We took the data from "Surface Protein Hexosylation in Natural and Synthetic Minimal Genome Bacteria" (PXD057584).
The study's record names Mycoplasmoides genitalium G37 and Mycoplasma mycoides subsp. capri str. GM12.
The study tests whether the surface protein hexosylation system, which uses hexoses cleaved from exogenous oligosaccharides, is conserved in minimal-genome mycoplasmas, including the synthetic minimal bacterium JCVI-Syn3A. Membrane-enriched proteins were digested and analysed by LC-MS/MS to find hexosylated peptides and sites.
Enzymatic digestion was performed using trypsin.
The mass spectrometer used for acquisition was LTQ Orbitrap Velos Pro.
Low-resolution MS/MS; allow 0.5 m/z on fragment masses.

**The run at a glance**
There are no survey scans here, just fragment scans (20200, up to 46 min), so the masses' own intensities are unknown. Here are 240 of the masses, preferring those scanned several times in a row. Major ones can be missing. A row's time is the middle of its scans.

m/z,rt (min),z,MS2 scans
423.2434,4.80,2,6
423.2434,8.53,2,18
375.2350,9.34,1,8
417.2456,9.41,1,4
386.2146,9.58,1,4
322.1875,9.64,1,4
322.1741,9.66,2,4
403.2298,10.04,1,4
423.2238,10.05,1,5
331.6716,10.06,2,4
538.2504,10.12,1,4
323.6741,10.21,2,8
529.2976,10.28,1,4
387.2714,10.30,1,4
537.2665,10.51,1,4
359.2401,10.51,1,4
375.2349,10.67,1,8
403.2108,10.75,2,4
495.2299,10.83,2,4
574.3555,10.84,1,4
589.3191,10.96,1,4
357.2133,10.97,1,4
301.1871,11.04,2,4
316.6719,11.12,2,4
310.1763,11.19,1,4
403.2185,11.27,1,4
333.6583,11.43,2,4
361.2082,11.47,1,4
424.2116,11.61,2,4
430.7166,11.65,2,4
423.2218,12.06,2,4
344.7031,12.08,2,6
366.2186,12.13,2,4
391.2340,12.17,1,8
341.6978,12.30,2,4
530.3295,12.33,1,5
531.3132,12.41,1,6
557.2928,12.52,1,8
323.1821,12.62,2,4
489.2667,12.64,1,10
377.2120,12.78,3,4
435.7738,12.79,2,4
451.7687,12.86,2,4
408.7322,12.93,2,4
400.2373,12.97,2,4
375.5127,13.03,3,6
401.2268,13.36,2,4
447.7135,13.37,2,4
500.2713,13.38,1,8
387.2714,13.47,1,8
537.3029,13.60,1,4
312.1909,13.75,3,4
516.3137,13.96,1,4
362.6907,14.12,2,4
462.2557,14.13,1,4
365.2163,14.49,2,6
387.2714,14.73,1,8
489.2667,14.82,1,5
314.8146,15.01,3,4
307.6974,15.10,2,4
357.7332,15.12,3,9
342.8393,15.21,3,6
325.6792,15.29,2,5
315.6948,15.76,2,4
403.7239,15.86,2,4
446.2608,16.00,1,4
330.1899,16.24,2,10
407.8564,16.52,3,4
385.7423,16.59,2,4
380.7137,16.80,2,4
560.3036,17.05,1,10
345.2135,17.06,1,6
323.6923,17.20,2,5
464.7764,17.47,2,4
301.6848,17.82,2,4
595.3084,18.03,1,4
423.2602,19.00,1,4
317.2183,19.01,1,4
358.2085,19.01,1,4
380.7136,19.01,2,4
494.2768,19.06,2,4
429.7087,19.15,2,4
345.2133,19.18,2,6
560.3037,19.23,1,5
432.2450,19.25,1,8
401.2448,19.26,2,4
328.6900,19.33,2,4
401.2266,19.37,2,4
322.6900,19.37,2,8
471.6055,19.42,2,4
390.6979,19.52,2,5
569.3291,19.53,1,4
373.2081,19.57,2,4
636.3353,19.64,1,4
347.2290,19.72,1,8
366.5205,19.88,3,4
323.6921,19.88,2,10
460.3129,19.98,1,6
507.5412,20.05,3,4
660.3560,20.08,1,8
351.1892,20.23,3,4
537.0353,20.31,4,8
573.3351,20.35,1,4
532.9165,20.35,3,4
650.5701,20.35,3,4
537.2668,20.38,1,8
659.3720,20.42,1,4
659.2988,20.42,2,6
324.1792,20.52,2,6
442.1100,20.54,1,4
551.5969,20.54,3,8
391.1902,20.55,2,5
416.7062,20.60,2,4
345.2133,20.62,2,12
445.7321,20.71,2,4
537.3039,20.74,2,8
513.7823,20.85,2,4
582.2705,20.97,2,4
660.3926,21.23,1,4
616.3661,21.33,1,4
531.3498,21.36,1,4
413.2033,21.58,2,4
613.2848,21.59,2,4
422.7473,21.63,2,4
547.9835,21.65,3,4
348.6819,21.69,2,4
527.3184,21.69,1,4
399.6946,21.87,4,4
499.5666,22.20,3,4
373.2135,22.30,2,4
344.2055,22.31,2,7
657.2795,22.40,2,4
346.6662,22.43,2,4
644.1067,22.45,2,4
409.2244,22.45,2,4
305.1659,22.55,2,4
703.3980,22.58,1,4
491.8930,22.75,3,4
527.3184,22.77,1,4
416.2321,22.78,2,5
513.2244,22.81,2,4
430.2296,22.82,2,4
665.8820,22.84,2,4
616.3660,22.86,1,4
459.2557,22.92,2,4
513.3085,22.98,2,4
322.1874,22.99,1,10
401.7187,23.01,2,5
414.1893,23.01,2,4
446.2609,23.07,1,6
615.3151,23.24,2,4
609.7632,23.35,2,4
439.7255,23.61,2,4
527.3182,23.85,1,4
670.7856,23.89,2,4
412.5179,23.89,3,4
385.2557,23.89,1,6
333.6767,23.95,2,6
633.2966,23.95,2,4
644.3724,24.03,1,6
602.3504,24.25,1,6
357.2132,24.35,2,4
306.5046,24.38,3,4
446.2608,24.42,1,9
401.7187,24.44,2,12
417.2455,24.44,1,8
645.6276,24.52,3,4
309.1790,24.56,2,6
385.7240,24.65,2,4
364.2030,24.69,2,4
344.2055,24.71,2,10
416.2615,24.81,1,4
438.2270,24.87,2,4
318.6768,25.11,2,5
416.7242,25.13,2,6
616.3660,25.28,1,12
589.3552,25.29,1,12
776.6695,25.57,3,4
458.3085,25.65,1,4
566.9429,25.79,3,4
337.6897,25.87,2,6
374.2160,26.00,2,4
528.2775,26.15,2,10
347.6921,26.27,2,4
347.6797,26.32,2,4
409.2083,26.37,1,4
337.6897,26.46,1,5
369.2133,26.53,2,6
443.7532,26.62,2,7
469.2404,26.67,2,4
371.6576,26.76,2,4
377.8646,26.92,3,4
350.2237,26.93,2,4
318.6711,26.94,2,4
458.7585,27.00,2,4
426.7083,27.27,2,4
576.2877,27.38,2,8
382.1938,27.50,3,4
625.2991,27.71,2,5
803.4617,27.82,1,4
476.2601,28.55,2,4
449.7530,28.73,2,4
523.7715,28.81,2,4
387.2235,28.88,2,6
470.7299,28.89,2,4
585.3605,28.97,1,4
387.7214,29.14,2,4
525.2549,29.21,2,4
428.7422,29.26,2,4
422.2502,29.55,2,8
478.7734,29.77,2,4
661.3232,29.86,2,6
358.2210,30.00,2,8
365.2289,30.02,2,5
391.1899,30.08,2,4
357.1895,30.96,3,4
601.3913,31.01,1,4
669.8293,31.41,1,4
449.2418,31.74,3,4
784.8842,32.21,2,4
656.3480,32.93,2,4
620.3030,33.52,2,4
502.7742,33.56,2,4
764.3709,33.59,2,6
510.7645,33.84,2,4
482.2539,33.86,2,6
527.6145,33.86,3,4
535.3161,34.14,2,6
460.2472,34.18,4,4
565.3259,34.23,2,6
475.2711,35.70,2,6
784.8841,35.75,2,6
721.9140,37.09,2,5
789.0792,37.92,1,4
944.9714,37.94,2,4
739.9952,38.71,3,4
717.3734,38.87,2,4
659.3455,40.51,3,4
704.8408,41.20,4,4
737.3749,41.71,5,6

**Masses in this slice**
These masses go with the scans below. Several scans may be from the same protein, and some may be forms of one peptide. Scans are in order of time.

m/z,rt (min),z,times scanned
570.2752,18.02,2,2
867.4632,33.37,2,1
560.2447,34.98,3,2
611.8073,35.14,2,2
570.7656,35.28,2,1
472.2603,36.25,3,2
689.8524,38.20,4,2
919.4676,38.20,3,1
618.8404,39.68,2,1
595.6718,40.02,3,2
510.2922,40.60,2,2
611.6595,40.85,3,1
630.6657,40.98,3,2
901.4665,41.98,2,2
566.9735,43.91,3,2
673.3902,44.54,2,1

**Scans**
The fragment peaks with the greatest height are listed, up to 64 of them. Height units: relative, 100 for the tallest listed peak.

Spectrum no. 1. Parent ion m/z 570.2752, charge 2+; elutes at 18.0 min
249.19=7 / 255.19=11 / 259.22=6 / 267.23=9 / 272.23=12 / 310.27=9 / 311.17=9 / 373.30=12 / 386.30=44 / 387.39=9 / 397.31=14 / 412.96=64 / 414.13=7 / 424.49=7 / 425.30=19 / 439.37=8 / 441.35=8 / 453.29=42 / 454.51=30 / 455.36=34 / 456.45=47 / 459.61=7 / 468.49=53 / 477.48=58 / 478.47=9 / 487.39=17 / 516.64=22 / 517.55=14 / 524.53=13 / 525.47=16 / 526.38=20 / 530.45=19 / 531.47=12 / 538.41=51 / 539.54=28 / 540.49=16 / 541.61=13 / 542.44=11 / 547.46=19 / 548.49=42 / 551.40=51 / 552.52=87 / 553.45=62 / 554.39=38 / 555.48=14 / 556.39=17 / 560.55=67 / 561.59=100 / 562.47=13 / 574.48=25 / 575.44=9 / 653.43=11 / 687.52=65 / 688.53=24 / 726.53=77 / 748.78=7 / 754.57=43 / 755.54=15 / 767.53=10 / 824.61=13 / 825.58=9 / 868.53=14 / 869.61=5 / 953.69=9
Fragment assignments: {"272.23": "y2", "373.30": "y3", "487.39": "y4", "574.48": "y5", "687.52": "y6", "824.61": "y7", "412.96": "y7++", "953.69": "y8", "477.48": "y8++", "453.29": "b4", "653.43": "b6", "767.53": "b7", "868.53": "b8", "255.19": "y2-NH3", "556.39": "y5-H2O", "425.30": "a4", "561.59": "precursor-H2O++", "575.44": "y5 iso1", "688.53": "y6 iso1", "825.58": "y7 iso1", "869.61": "b8 iso1"}
Interpretation: GEEHISNTPR
P(correct): 99%
Protein: Glutamate--tRNA ligase (gltX, Q6MUA6, Mycoplasma mycoides)

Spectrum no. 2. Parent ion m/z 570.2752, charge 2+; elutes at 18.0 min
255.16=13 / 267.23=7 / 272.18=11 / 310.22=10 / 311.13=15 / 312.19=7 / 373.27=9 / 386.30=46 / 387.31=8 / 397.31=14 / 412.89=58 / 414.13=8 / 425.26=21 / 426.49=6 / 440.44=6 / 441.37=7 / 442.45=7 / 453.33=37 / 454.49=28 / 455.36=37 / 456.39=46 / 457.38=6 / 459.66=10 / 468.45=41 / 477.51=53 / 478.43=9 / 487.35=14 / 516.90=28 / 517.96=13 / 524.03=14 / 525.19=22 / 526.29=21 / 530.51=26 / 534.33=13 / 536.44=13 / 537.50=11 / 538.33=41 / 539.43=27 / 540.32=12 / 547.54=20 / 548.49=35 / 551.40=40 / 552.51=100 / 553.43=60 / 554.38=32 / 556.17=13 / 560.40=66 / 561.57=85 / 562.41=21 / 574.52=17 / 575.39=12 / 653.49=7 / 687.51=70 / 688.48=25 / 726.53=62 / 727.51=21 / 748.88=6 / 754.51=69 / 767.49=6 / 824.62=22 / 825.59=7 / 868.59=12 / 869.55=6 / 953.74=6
The same precursor as scan 1 and at about the same time. Recurring here: that scan's y3, y4, y5, y6, y7, y7++, y8 and y8++.
Fragment assignments: {"272.18": "y2", "373.27": "y3", "487.35": "y4", "574.52": "y5", "687.51": "y6", "824.62": "y7", "412.89": "y7++", "953.74": "y8", "477.51": "y8++", "453.33": "b4", "653.49": "b6", "767.49": "b7", "868.59": "b8", "425.26": "a4", "561.57": "precursor-H2O++", "688.48": "y6 iso1", "825.59": "y7 iso1", "869.55": "b8 iso1"}
Interpretation: GEEHISNTPR
P(correct): 99%
Protein: Glutamate--tRNA ligase (gltX, Q6MUA6, Mycoplasma mycoides)

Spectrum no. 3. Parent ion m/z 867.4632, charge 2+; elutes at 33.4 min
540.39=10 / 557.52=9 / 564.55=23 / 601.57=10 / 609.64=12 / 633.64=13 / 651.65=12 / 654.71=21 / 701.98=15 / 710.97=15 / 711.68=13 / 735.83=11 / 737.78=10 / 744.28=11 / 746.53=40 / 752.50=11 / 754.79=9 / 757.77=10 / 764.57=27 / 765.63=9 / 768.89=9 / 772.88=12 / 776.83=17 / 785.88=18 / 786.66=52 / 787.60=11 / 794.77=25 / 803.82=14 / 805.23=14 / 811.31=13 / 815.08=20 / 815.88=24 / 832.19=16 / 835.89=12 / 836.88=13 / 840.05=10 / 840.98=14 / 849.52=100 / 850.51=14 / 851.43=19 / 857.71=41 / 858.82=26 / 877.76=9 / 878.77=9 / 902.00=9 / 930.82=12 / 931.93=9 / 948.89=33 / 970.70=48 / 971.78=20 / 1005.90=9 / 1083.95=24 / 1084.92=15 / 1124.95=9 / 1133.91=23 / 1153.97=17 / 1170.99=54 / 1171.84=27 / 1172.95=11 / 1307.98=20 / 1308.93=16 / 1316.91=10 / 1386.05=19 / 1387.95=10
Fragment assignments: {"601.57": "y5", "786.66": "y7", "857.71": "y8", "970.70": "y9", "1083.95": "y10", "1170.99": "y11", "1307.98": "y12", "654.71": "y12++", "811.31": "y15++", "564.55": "b5", "651.65": "b6", "764.57": "b7", "877.76": "b8", "948.89": "b9", "1005.90": "b10", "1133.91": "b11", "1386.05": "b13", "633.64": "b6-H2O", "746.53": "b7-H2O", "930.82": "b9-H2O", "765.63": "b7 iso1", "787.60": "y7 iso1", "931.93": "b9-H2O iso1", "971.78": "y9 iso1", "1084.92": "y10 iso1", "1171.84": "y11 iso1", "1308.93": "y12 iso1"}
Interpretation: IAELHSILAGQHDTTK
P(correct): 99%
Protein: Lipoprotein B (lppB, Q647J0, Mycoplasma mycoides)

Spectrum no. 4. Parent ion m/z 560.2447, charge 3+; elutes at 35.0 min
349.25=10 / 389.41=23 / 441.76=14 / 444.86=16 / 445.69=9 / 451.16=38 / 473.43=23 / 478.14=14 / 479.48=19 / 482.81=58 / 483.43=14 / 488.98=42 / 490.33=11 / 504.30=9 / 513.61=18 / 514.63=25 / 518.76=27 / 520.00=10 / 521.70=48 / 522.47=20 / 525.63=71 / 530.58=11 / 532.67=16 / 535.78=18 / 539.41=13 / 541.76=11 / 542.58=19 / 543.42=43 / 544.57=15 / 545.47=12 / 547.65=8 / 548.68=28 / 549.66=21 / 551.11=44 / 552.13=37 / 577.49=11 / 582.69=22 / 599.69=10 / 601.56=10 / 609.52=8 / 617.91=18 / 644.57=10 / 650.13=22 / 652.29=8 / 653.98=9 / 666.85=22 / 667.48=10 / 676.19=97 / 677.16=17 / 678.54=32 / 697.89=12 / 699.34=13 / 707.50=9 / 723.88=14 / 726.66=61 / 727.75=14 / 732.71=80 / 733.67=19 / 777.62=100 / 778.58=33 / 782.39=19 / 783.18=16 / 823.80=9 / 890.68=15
Fragment assignments: none made
Interpretation: no confident match

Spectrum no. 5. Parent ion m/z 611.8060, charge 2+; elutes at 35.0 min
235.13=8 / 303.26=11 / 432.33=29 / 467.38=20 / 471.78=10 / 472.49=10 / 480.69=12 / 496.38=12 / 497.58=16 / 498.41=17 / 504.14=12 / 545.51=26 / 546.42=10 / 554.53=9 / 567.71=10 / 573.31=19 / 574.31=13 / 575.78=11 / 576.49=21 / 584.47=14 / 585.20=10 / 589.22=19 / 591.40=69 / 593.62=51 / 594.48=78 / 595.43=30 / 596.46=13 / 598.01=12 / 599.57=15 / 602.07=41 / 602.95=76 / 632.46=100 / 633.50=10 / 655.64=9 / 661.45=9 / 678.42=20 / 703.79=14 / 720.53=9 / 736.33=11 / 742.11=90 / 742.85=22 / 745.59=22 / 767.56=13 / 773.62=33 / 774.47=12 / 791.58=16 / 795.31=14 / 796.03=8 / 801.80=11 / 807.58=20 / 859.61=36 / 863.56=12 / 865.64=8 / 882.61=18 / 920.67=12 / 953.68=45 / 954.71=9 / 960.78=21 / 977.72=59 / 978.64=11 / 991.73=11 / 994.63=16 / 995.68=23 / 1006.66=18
Fragment assignments: {"303.26": "y2", "432.33": "y3", "545.51": "y4", "632.46": "y5", "745.59": "y6", "859.61": "y7", "960.78": "y8", "554.53": "y9++", "591.40": "b5", "678.42": "b6", "791.58": "b7", "920.67": "b8", "573.31": "b5-H2O", "661.45": "b6-NH3", "235.13": "a2", "602.95": "precursor-H2O++", "546.42": "y4 iso1", "633.50": "y5 iso1"}
Interpretation: DFTNLSLEQR
P(correct): 99%
Protein: uridine/cytidine kinase (TS59_0603, A0AAE2EH93, Mycoplasma mycoides)

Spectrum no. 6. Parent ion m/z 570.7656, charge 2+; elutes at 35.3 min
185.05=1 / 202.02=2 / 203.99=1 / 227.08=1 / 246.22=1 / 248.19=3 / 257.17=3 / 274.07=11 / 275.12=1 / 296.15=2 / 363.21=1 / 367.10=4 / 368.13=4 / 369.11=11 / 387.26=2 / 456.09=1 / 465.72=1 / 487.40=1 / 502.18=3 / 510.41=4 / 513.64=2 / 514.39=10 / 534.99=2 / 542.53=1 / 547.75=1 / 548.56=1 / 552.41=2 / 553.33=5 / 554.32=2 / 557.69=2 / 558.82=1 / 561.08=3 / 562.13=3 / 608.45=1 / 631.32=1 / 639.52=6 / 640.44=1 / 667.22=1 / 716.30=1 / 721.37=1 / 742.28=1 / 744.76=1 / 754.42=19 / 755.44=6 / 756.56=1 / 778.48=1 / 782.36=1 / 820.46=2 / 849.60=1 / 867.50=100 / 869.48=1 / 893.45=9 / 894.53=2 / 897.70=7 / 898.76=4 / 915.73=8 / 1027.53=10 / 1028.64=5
Fragment assignments: {"248.19": "y2", "510.41": "y4", "639.52": "y5", "754.42": "y6", "867.50": "y7", "1027.53": "y8", "514.39": "y8++", "274.07": "b2", "387.26": "b3", "502.18": "b4", "893.45": "b7", "257.17": "b2-NH3", "640.44": "y5 iso1", "755.44": "y6 iso1", "894.53": "b7 iso1", "1028.64": "y8 iso1"}
Interpretation: IC[Carbamidomethyl]LDEFDTK
P(correct): 99%
Protein: Phosphate acetyltransferase (pta, A0AAE2EHK1, Mycoplasma mycoides)

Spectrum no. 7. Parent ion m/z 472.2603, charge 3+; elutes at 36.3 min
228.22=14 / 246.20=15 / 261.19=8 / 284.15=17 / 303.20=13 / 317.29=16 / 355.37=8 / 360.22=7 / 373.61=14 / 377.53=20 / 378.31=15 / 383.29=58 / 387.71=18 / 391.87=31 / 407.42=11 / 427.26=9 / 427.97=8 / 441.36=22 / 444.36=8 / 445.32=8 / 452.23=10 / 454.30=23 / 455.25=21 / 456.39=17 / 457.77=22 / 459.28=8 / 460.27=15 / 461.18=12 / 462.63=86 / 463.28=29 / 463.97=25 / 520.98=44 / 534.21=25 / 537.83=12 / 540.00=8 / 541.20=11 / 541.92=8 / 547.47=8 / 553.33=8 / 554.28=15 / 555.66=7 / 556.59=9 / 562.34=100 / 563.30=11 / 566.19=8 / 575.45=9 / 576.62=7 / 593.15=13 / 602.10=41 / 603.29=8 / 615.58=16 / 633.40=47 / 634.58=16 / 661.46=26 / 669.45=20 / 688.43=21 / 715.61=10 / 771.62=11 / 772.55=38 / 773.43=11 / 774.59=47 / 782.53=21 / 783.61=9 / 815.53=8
Fragment assignments: {"534.21": "y5", "633.40": "y6", "317.29": "y6++", "228.22": "b4++", "669.45": "b6", "782.53": "b7", "391.87": "b7++", "441.36": "b8++", "427.26": "a4", "783.61": "b7 iso1"}
Interpretation: FGHLTLIVDNTGK
P(correct): 65%
Protein: Glutamate--tRNA ligase (gltX, Q6MUA6, Mycoplasma mycoides), if the peptide is right

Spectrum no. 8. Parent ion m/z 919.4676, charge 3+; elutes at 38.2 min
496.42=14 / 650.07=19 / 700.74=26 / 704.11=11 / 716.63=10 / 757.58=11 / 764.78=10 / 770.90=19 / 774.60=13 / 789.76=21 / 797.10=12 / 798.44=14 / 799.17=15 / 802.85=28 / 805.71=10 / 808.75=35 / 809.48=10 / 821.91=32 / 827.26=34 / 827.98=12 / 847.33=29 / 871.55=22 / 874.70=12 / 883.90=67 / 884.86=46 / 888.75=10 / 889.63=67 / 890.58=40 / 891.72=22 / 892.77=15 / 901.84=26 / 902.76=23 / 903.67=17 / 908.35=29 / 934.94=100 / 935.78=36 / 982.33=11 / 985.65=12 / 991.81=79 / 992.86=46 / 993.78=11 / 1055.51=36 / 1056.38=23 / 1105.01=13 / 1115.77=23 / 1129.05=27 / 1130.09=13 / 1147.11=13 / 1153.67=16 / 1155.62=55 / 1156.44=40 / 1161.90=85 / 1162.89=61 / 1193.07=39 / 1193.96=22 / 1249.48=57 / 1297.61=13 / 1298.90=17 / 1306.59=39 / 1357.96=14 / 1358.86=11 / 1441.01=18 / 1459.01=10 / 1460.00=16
Fragment assignments: {"991.81": "y8", "496.42": "y8++", "1105.01": "y9", "1161.90": "y10", "1298.90": "y11", "650.07": "y11++", "700.74": "y12++", "821.91": "y14++", "934.94": "y16++", "770.90": "y20+++", "808.75": "y21+++", "774.60": "b7", "889.63": "b8", "1115.77": "b10", "1357.96": "b12", "1459.01": "b13", "798.44": "b14++", "827.26": "b15++", "883.90": "b16++", "704.11": "b19+++", "1249.48": "b22++", "757.58": "b7-NH3", "871.55": "b8-H2O", "874.70": "b16-H2O++", "982.33": "b18-H2O++", "789.76": "b14-H2O++ or b21-H2O+++", "992.86": "y8 iso1", "1162.89": "y10 iso1", "1358.86": "b12 iso1"}
Interpretation: FADNPTKDPEIETHGITNQFQLIK
P(correct): 99%
Protein: Lipoprotein B (lppB, Q647J0, Mycoplasma mycoides)

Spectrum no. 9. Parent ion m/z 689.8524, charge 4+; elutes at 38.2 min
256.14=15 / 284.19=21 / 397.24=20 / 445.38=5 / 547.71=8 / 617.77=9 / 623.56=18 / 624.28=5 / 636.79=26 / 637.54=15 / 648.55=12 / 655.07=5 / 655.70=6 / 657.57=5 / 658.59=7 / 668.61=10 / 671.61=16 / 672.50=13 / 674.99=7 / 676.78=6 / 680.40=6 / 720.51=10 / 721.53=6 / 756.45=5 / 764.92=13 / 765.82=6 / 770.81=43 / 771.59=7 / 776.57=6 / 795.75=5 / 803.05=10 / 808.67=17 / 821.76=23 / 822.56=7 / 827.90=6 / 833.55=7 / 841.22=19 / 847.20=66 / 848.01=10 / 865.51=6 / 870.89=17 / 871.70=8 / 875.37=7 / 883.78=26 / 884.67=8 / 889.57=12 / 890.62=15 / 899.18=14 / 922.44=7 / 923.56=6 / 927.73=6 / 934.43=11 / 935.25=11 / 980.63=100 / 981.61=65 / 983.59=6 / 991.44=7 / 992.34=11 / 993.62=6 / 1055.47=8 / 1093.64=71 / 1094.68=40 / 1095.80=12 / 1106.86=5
Same neutral mass as scan 8, in a different charge state and at about the same time. Shared peaks include scan 8's b8, b16++, y14++, y20+++ and y21+++.
Fragment assignments: {"648.55": "y5", "776.57": "y6", "890.62": "y7", "821.76": "y14++", "992.34": "y17++", "1106.86": "y19++", "770.81": "y20+++", "808.67": "y21+++", "847.20": "y22+++", "889.57": "b8", "445.38": "b8++", "883.78": "b16++", "1055.47": "b19++", "870.89": "y23+++ or b23+++", "934.43": "b17++ or y16++"}
Interpretation: FADNPTKDPEIETHGITNQFQLIK
P(correct): 99%
Protein: Lipoprotein B (lppB, Q647J0, Mycoplasma mycoides)

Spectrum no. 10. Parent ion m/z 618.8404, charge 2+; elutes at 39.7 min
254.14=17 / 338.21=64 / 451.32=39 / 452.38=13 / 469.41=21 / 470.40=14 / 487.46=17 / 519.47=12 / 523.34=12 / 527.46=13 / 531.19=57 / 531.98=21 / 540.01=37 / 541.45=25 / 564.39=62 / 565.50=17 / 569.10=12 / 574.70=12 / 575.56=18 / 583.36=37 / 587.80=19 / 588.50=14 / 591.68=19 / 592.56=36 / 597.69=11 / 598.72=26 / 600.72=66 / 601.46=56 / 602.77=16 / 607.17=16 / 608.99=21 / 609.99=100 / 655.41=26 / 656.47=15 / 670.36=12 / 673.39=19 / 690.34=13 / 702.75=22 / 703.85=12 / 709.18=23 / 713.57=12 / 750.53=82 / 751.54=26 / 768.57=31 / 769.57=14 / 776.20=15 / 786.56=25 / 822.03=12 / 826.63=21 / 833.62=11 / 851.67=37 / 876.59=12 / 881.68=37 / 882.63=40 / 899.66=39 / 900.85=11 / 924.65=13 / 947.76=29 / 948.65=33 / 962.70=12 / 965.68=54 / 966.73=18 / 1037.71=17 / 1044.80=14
Fragment assignments: {"338.21": "y2", "451.32": "y3", "564.39": "y4", "750.53": "y6", "881.68": "y7", "487.46": "b4", "673.39": "b6", "786.56": "b7", "899.66": "b8", "469.41": "b4-H2O", "655.41": "b6-H2O", "768.57": "b7-H2O", "609.99": "precursor-H2O++", "452.38": "y3 iso1", "565.50": "y4 iso1", "751.54": "y6 iso1", "769.57": "b7-H2O iso1", "900.85": "b8 iso1"}
Interpretation: KQVMEGILYR
P(correct): 40%
Protein: Uncharacterized ATP-dependent helicase MG140 (MG140, P47386, Mycoplasma genitalium), if the peptide is right

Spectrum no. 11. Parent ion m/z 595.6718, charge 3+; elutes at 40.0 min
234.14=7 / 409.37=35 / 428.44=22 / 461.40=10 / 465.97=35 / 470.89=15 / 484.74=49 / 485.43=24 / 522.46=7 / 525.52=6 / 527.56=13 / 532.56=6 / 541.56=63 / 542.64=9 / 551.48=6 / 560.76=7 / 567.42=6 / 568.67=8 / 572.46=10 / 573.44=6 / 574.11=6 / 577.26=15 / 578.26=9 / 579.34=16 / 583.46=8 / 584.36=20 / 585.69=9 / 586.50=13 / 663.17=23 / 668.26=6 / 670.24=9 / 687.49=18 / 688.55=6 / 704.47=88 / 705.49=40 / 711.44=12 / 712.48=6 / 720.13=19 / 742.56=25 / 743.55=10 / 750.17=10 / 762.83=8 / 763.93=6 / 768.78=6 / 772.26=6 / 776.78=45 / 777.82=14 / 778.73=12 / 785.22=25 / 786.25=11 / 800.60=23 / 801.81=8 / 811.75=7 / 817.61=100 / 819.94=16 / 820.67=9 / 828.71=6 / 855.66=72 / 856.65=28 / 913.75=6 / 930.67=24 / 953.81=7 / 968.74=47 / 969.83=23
Fragment assignments: {"461.40": "y4", "704.47": "y6", "817.61": "y7", "409.37": "y7++", "930.67": "y8", "465.97": "y8++", "522.46": "y9++", "742.56": "b6", "855.66": "b7", "428.44": "b7++", "968.74": "b8", "484.74": "b8++", "541.56": "b9++", "663.17": "b11++", "720.13": "b12++", "776.78": "b13++", "572.46": "y5-H2O", "687.49": "y6-NH3", "800.60": "y7-NH3", "532.56": "b9-H2O++", "688.55": "y6-NH3 iso1", "705.49": "y6 iso1", "743.55": "b6 iso1", "856.65": "b7 iso1", "969.83": "b8 iso1"}
Interpretation: KELIEEIIINENISK
P(correct): 99%
Protein: DNA-binding protein HU 1 (hupA, A0AAE2EIR9, Mycoplasma mycoides)

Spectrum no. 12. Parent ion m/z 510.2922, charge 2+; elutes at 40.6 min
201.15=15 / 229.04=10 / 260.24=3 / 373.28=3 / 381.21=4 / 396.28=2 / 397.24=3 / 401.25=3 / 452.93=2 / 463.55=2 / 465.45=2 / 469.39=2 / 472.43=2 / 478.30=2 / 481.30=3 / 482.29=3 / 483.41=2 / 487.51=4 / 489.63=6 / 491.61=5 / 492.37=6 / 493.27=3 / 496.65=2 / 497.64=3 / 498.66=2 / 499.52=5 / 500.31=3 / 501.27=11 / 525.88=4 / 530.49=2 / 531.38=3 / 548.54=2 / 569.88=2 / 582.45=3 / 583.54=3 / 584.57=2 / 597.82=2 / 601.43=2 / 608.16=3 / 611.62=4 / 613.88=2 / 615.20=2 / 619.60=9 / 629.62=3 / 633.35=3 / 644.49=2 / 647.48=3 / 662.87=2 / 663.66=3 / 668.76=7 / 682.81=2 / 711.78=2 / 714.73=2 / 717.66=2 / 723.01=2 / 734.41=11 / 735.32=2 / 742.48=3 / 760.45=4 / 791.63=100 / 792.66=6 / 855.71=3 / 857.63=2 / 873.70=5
Fragment assignments: {"260.24": "y2", "472.43": "y4", "619.60": "y5", "734.41": "y6", "791.63": "y7", "229.04": "b2", "401.25": "b4", "647.48": "b6", "760.45": "b7", "873.70": "b8", "742.48": "b7-H2O", "201.15": "a2", "501.27": "precursor-H2O++", "735.32": "y6 iso1", "792.66": "y7 iso1"}
Interpretation: DLGDFVILK
P(correct): 99%
Protein: Glutamate--tRNA ligase (gltX, Q6MUA6, Mycoplasma mycoides)

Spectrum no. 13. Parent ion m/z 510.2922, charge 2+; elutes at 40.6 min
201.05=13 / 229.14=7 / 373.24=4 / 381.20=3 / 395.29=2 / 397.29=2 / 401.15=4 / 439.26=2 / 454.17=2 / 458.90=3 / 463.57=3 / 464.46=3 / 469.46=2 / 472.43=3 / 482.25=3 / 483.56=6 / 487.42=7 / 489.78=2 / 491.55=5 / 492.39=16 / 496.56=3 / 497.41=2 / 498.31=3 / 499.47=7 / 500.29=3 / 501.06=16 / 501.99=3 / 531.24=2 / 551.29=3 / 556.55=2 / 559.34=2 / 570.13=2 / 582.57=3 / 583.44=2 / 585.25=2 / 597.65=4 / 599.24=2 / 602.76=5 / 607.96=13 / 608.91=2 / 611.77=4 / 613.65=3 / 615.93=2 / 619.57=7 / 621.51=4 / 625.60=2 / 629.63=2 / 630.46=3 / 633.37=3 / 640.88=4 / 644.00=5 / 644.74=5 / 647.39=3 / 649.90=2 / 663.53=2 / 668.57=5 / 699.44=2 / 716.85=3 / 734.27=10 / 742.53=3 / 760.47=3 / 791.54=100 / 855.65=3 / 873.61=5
The same precursor as scan 12 and at about the same time. The peaks in common include scan 12's b2, b4, b6, b7, b8, y4, y6 and y7.
Fragment assignments: {"472.43": "y4", "734.27": "y6", "791.54": "y7", "229.14": "b2", "401.15": "b4", "647.39": "b6", "760.47": "b7", "873.61": "b8", "201.05": "a2", "501.06": "precursor-H2O++"}
Interpretation: DLGDFVILK
P(correct): 99%
Protein: Glutamate--tRNA ligase (gltX, Q6MUA6, Mycoplasma mycoides)

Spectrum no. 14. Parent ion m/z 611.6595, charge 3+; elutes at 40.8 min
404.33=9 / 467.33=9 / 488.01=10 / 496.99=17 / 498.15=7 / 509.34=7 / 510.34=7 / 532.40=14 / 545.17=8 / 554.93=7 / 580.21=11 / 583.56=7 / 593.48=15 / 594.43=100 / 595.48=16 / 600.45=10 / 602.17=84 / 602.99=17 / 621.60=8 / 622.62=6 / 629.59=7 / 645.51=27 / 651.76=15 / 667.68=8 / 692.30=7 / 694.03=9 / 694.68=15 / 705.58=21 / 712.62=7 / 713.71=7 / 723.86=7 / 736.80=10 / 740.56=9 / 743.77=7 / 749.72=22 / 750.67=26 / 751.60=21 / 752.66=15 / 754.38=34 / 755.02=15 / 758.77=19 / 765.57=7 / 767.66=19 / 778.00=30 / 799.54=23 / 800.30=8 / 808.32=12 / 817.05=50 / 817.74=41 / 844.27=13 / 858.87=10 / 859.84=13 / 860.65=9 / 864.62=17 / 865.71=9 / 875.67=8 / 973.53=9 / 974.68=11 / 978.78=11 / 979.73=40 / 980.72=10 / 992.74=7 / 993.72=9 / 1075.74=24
Fragment assignments: {"404.33": "y4", "532.40": "y5", "974.68": "y9", "488.01": "y9++", "694.03": "y13++", "767.66": "y14++", "817.05": "y15++", "1075.74": "b10", "651.76": "b12++", "844.27": "b16++", "712.62": "b7-H2O", "645.51": "y6 or y12++", "758.77": "y7 or y14-H2O++"}
Interpretation: SIVFPEGESEIIQSVAK
P(correct): 99%
Protein: Phosphate acetyltransferase (pta, A0AAE2EHK1, Mycoplasma mycoides)

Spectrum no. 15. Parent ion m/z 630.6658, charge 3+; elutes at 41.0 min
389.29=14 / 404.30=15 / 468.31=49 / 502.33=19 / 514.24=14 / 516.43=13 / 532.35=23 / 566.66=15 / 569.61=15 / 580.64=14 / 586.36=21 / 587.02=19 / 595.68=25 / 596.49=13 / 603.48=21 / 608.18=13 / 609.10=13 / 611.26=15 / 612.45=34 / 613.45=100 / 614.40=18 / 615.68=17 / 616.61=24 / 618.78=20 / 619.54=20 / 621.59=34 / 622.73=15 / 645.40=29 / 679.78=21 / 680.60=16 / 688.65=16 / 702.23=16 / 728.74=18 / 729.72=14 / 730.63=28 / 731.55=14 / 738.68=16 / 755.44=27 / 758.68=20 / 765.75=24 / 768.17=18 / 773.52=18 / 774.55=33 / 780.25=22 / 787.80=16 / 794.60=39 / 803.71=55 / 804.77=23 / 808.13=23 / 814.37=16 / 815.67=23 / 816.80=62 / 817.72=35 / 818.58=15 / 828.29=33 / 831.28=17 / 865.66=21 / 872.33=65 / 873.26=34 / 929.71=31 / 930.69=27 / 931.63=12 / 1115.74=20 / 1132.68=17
Fragment assignments: {"404.30": "y4", "532.35": "y5", "816.80": "y15++", "502.33": "b9++", "1132.68": "b10", "679.78": "b12++", "872.33": "b16++", "828.29": "b15-H2O++", "645.40": "y6 or y12++", "758.68": "y7 or y14-H2O++"}
Interpretation: [Carbamidomethyl]-SIVFPEGESEIIQSVAK
P(correct): 30%
Protein: Phosphate acetyltransferase (pta, A0AAE2EHK1, Mycoplasma mycoides), if the peptide is right

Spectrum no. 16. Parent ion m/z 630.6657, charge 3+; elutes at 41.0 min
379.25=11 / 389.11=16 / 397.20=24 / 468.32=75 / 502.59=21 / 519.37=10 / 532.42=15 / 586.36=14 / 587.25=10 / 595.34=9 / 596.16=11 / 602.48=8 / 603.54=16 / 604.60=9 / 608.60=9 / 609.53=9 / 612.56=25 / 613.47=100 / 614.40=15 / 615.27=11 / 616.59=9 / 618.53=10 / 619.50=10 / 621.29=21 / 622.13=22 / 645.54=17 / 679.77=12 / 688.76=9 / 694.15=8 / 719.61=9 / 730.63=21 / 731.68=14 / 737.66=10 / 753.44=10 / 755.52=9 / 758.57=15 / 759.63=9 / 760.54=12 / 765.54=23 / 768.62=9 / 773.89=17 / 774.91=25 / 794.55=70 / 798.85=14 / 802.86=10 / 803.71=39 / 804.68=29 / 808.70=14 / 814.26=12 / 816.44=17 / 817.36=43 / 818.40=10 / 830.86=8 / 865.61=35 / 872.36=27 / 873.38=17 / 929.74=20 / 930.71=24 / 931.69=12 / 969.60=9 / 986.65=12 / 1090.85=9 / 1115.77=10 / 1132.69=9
Fragment assignments: {"532.42": "y5", "758.57": "y7", "694.15": "y13++", "817.36": "y15++", "730.63": "b6", "502.59": "b9++", "1132.69": "b10", "645.54": "y6 or y12++", "759.63": "y7 iso1"}
Interpretation: [Carbamidomethyl]-SIVFPEGESEIIQSVAK
P(correct): 30%
Protein: Phosphate acetyltransferase (pta, A0AAE2EHK1, Mycoplasma mycoides), if the peptide is right

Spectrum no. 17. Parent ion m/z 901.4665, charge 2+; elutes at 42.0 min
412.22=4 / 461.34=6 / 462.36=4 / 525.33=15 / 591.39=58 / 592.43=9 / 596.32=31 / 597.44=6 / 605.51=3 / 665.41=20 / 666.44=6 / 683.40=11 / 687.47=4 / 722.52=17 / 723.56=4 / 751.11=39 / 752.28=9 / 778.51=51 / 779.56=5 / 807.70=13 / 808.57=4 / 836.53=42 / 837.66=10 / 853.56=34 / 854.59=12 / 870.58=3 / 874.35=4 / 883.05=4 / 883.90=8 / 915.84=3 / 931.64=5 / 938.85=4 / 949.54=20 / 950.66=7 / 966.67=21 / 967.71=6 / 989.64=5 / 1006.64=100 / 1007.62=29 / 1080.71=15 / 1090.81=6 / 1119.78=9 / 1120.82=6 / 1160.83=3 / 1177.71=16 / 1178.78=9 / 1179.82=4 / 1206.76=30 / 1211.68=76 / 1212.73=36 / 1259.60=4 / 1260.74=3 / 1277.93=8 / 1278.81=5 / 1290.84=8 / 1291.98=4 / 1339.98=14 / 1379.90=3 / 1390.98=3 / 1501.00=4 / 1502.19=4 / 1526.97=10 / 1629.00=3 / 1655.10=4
Fragment assignments: none made
Interpretation: no reliable match

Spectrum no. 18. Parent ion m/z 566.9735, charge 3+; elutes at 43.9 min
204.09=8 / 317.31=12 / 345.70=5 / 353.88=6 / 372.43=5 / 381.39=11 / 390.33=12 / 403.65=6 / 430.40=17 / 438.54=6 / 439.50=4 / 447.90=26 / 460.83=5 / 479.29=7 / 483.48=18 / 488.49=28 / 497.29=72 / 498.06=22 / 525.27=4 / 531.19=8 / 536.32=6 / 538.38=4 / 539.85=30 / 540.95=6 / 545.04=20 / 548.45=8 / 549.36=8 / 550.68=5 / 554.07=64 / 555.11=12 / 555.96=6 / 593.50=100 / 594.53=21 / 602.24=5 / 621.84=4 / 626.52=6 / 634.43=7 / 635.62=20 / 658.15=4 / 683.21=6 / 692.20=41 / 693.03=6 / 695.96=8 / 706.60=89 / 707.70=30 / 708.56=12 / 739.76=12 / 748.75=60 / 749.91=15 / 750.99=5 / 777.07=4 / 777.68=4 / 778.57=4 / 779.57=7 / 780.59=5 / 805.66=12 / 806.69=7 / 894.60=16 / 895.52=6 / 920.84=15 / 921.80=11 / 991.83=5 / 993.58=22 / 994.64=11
Fragment assignments: {"317.31": "y3", "430.40": "y4", "593.50": "y5", "706.60": "y6", "353.88": "y6++", "805.66": "y7", "460.83": "y8++", "991.83": "y9", "779.57": "b8", "390.33": "b8++", "894.60": "b9", "447.90": "b9++", "993.58": "b10", "497.29": "b10++", "554.07": "b11++", "635.62": "b12++", "692.20": "b13++", "748.75": "b14++", "777.07": "b15++", "381.39": "b8-H2O++", "488.49": "b10-H2O++", "545.04": "b11-H2O++", "739.76": "b14-H2O++", "594.53": "y5 iso1", "707.70": "y6 iso1", "895.52": "b9 iso1", "994.64": "b10 iso1"}
Interpretation: SEHGPSLADVIYLLGK
P(correct): 99%
Protein: Glutamate--tRNA ligase (gltX, Q6MUA6, Mycoplasma mycoides)

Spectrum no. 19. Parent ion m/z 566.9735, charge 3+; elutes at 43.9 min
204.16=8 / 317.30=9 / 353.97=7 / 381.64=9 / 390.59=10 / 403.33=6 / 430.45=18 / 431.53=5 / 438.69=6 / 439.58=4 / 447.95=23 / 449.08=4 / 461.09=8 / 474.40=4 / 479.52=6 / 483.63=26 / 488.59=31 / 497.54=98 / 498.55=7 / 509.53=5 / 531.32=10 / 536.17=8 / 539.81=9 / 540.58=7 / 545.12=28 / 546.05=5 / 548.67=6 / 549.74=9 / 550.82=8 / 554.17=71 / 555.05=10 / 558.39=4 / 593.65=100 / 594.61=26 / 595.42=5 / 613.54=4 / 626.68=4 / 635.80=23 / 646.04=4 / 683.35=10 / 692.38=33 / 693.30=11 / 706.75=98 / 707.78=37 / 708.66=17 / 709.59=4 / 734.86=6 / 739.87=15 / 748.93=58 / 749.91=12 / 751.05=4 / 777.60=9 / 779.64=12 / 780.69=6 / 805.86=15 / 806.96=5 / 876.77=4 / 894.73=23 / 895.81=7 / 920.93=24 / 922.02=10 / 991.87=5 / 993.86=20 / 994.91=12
Same precursor as scan 18 and at about the same time. Shared peaks include that scan's b10++, b11++, b12++, y5, y6, y7, y8++ and y9.
Fragment assignments: {"593.65": "y5", "706.75": "y6", "805.86": "y7", "920.93": "y8", "461.09": "y8++", "991.87": "y9", "779.64": "b8", "390.59": "b8++", "894.73": "b9", "447.95": "b9++", "993.86": "b10", "497.54": "b10++", "554.17": "b11++", "635.80": "b12++", "381.64": "b8-H2O++", "876.77": "b9-H2O", "488.59": "b10-H2O++", "626.68": "b12-H2O++", "739.87": "b14-H2O++", "594.61": "y5 iso1", "707.78": "y6 iso1", "780.69": "b8 iso1", "895.81": "b9 iso1", "922.02": "y8 iso1", "994.91": "b10 iso1"}
Interpretation: SEHGPSLADVIYLLGK
P(correct): 99%
Protein: Glutamate--tRNA ligase (gltX, Q6MUA6, Mycoplasma mycoides)

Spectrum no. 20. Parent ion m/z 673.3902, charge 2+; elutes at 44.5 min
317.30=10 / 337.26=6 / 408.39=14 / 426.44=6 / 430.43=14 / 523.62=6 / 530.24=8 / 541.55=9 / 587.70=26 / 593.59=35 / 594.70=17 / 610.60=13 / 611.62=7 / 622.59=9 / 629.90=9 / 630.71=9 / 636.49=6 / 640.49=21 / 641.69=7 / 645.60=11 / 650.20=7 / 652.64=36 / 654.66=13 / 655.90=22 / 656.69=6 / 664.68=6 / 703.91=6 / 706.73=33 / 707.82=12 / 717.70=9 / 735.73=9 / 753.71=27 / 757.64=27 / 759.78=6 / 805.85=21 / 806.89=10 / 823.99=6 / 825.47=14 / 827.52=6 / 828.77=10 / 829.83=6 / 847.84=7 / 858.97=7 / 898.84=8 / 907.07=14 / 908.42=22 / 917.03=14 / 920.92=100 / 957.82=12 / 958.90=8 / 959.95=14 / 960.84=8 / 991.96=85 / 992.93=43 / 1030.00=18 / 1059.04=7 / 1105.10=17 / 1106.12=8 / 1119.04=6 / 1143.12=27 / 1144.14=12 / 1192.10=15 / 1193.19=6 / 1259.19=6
Relative to scan 18, this peptide measures about 353.13 Da lighter. Recurring here: that scan's y3, y4, y5, y6, y7 and y9. Moved by the same mass: scan 18's b8 to 426.44 (b5 here), b9 to 541.55 (b6 here), b10 to 640.49 (b7 here).
Fragment assignments: {"317.30": "y3", "430.43": "y4", "593.59": "y5", "706.73": "y6", "805.85": "y7", "920.92": "y8", "991.96": "y9", "1105.10": "y10", "1192.10": "y11", "426.44": "b5", "541.55": "b6", "640.49": "b7", "753.71": "b8", "1030.00": "b10", "1143.12": "b11", "408.39": "b5-H2O", "523.62": "b6-H2O", "622.59": "b7-H2O", "735.73": "b8-H2O", "898.84": "b9-H2O", "664.68": "precursor-H2O++", "594.70": "y5 iso1", "641.69": "b7 iso1", "707.82": "y6 iso1", "806.89": "y7 iso1", "992.93": "y9 iso1", "1106.12": "y10 iso1", "1144.14": "b11 iso1", "1193.19": "y11 iso1"}
Interpretation: GPSLADVIYLLGK
P(correct): 99%
Protein: Glutamate--tRNA ligase (gltX, Q6MUA6, Mycoplasma mycoides)

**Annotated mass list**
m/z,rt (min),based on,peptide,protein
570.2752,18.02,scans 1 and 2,GEEHISNTPR,gltX
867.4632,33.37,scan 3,IAELHSILAGQHDTTK,lppB
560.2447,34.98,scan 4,unassigned,-
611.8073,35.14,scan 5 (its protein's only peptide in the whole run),DFTNLSLEQR,uridine/cytidine kinase (A0AAE2EH93) (rests on one peptide)
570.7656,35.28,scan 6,IC[Carbamidomethyl]LDEFDTK,pta
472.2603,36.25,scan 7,FGHLTLIVDNTGK (uncertain),"gltX, if the peptide is right"
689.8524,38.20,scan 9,FADNPTKDPEIETHGITNQFQLIK,lppB
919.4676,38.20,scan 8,FADNPTKDPEIETHGITNQFQLIK,lppB
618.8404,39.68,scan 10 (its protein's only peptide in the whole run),KQVMEGILYR (only a guess),"MG140, if the peptide is right (rests on one peptide)"
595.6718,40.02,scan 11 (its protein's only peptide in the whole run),KELIEEIIINENISK,hupA (rests on one peptide)
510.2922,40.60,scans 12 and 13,DLGDFVILK,gltX
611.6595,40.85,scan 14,SIVFPEGESEIIQSVAK,pta
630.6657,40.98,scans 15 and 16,[Carbamidomethyl]-SIVFPEGESEIIQSVAK (only a guess),"pta, if the peptide is right"
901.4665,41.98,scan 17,unassigned,-
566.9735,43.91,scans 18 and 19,SEHGPSLADVIYLLGK,gltX
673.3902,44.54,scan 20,GPSLADVIYLLGK,gltX

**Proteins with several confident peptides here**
- Scans 1, 2, 12, 13, 18, 19 and 20: 4 peptides of Glutamate--tRNA ligase (gltX, Q6MUA6, Mycoplasma mycoides). These scans cover residues 182-190, 216-225 and 456-471 of its 483 residues. Scan 7 may belong here too.
- Scans 3, 8 and 9: 2 peptides of Lipoprotein B (lppB, Q647J0, Mycoplasma mycoides). These scans cover residues 72-95 and 146-161 of its 626 residues.
- Scans 6 and 14: 2 peptides of Phosphate acetyltransferase (pta, A0AAE2EHK1, Mycoplasma mycoides). These scans cover residues 19-35 and 68-76 of its 322 residues. Scans 15 and 16 may belong here too.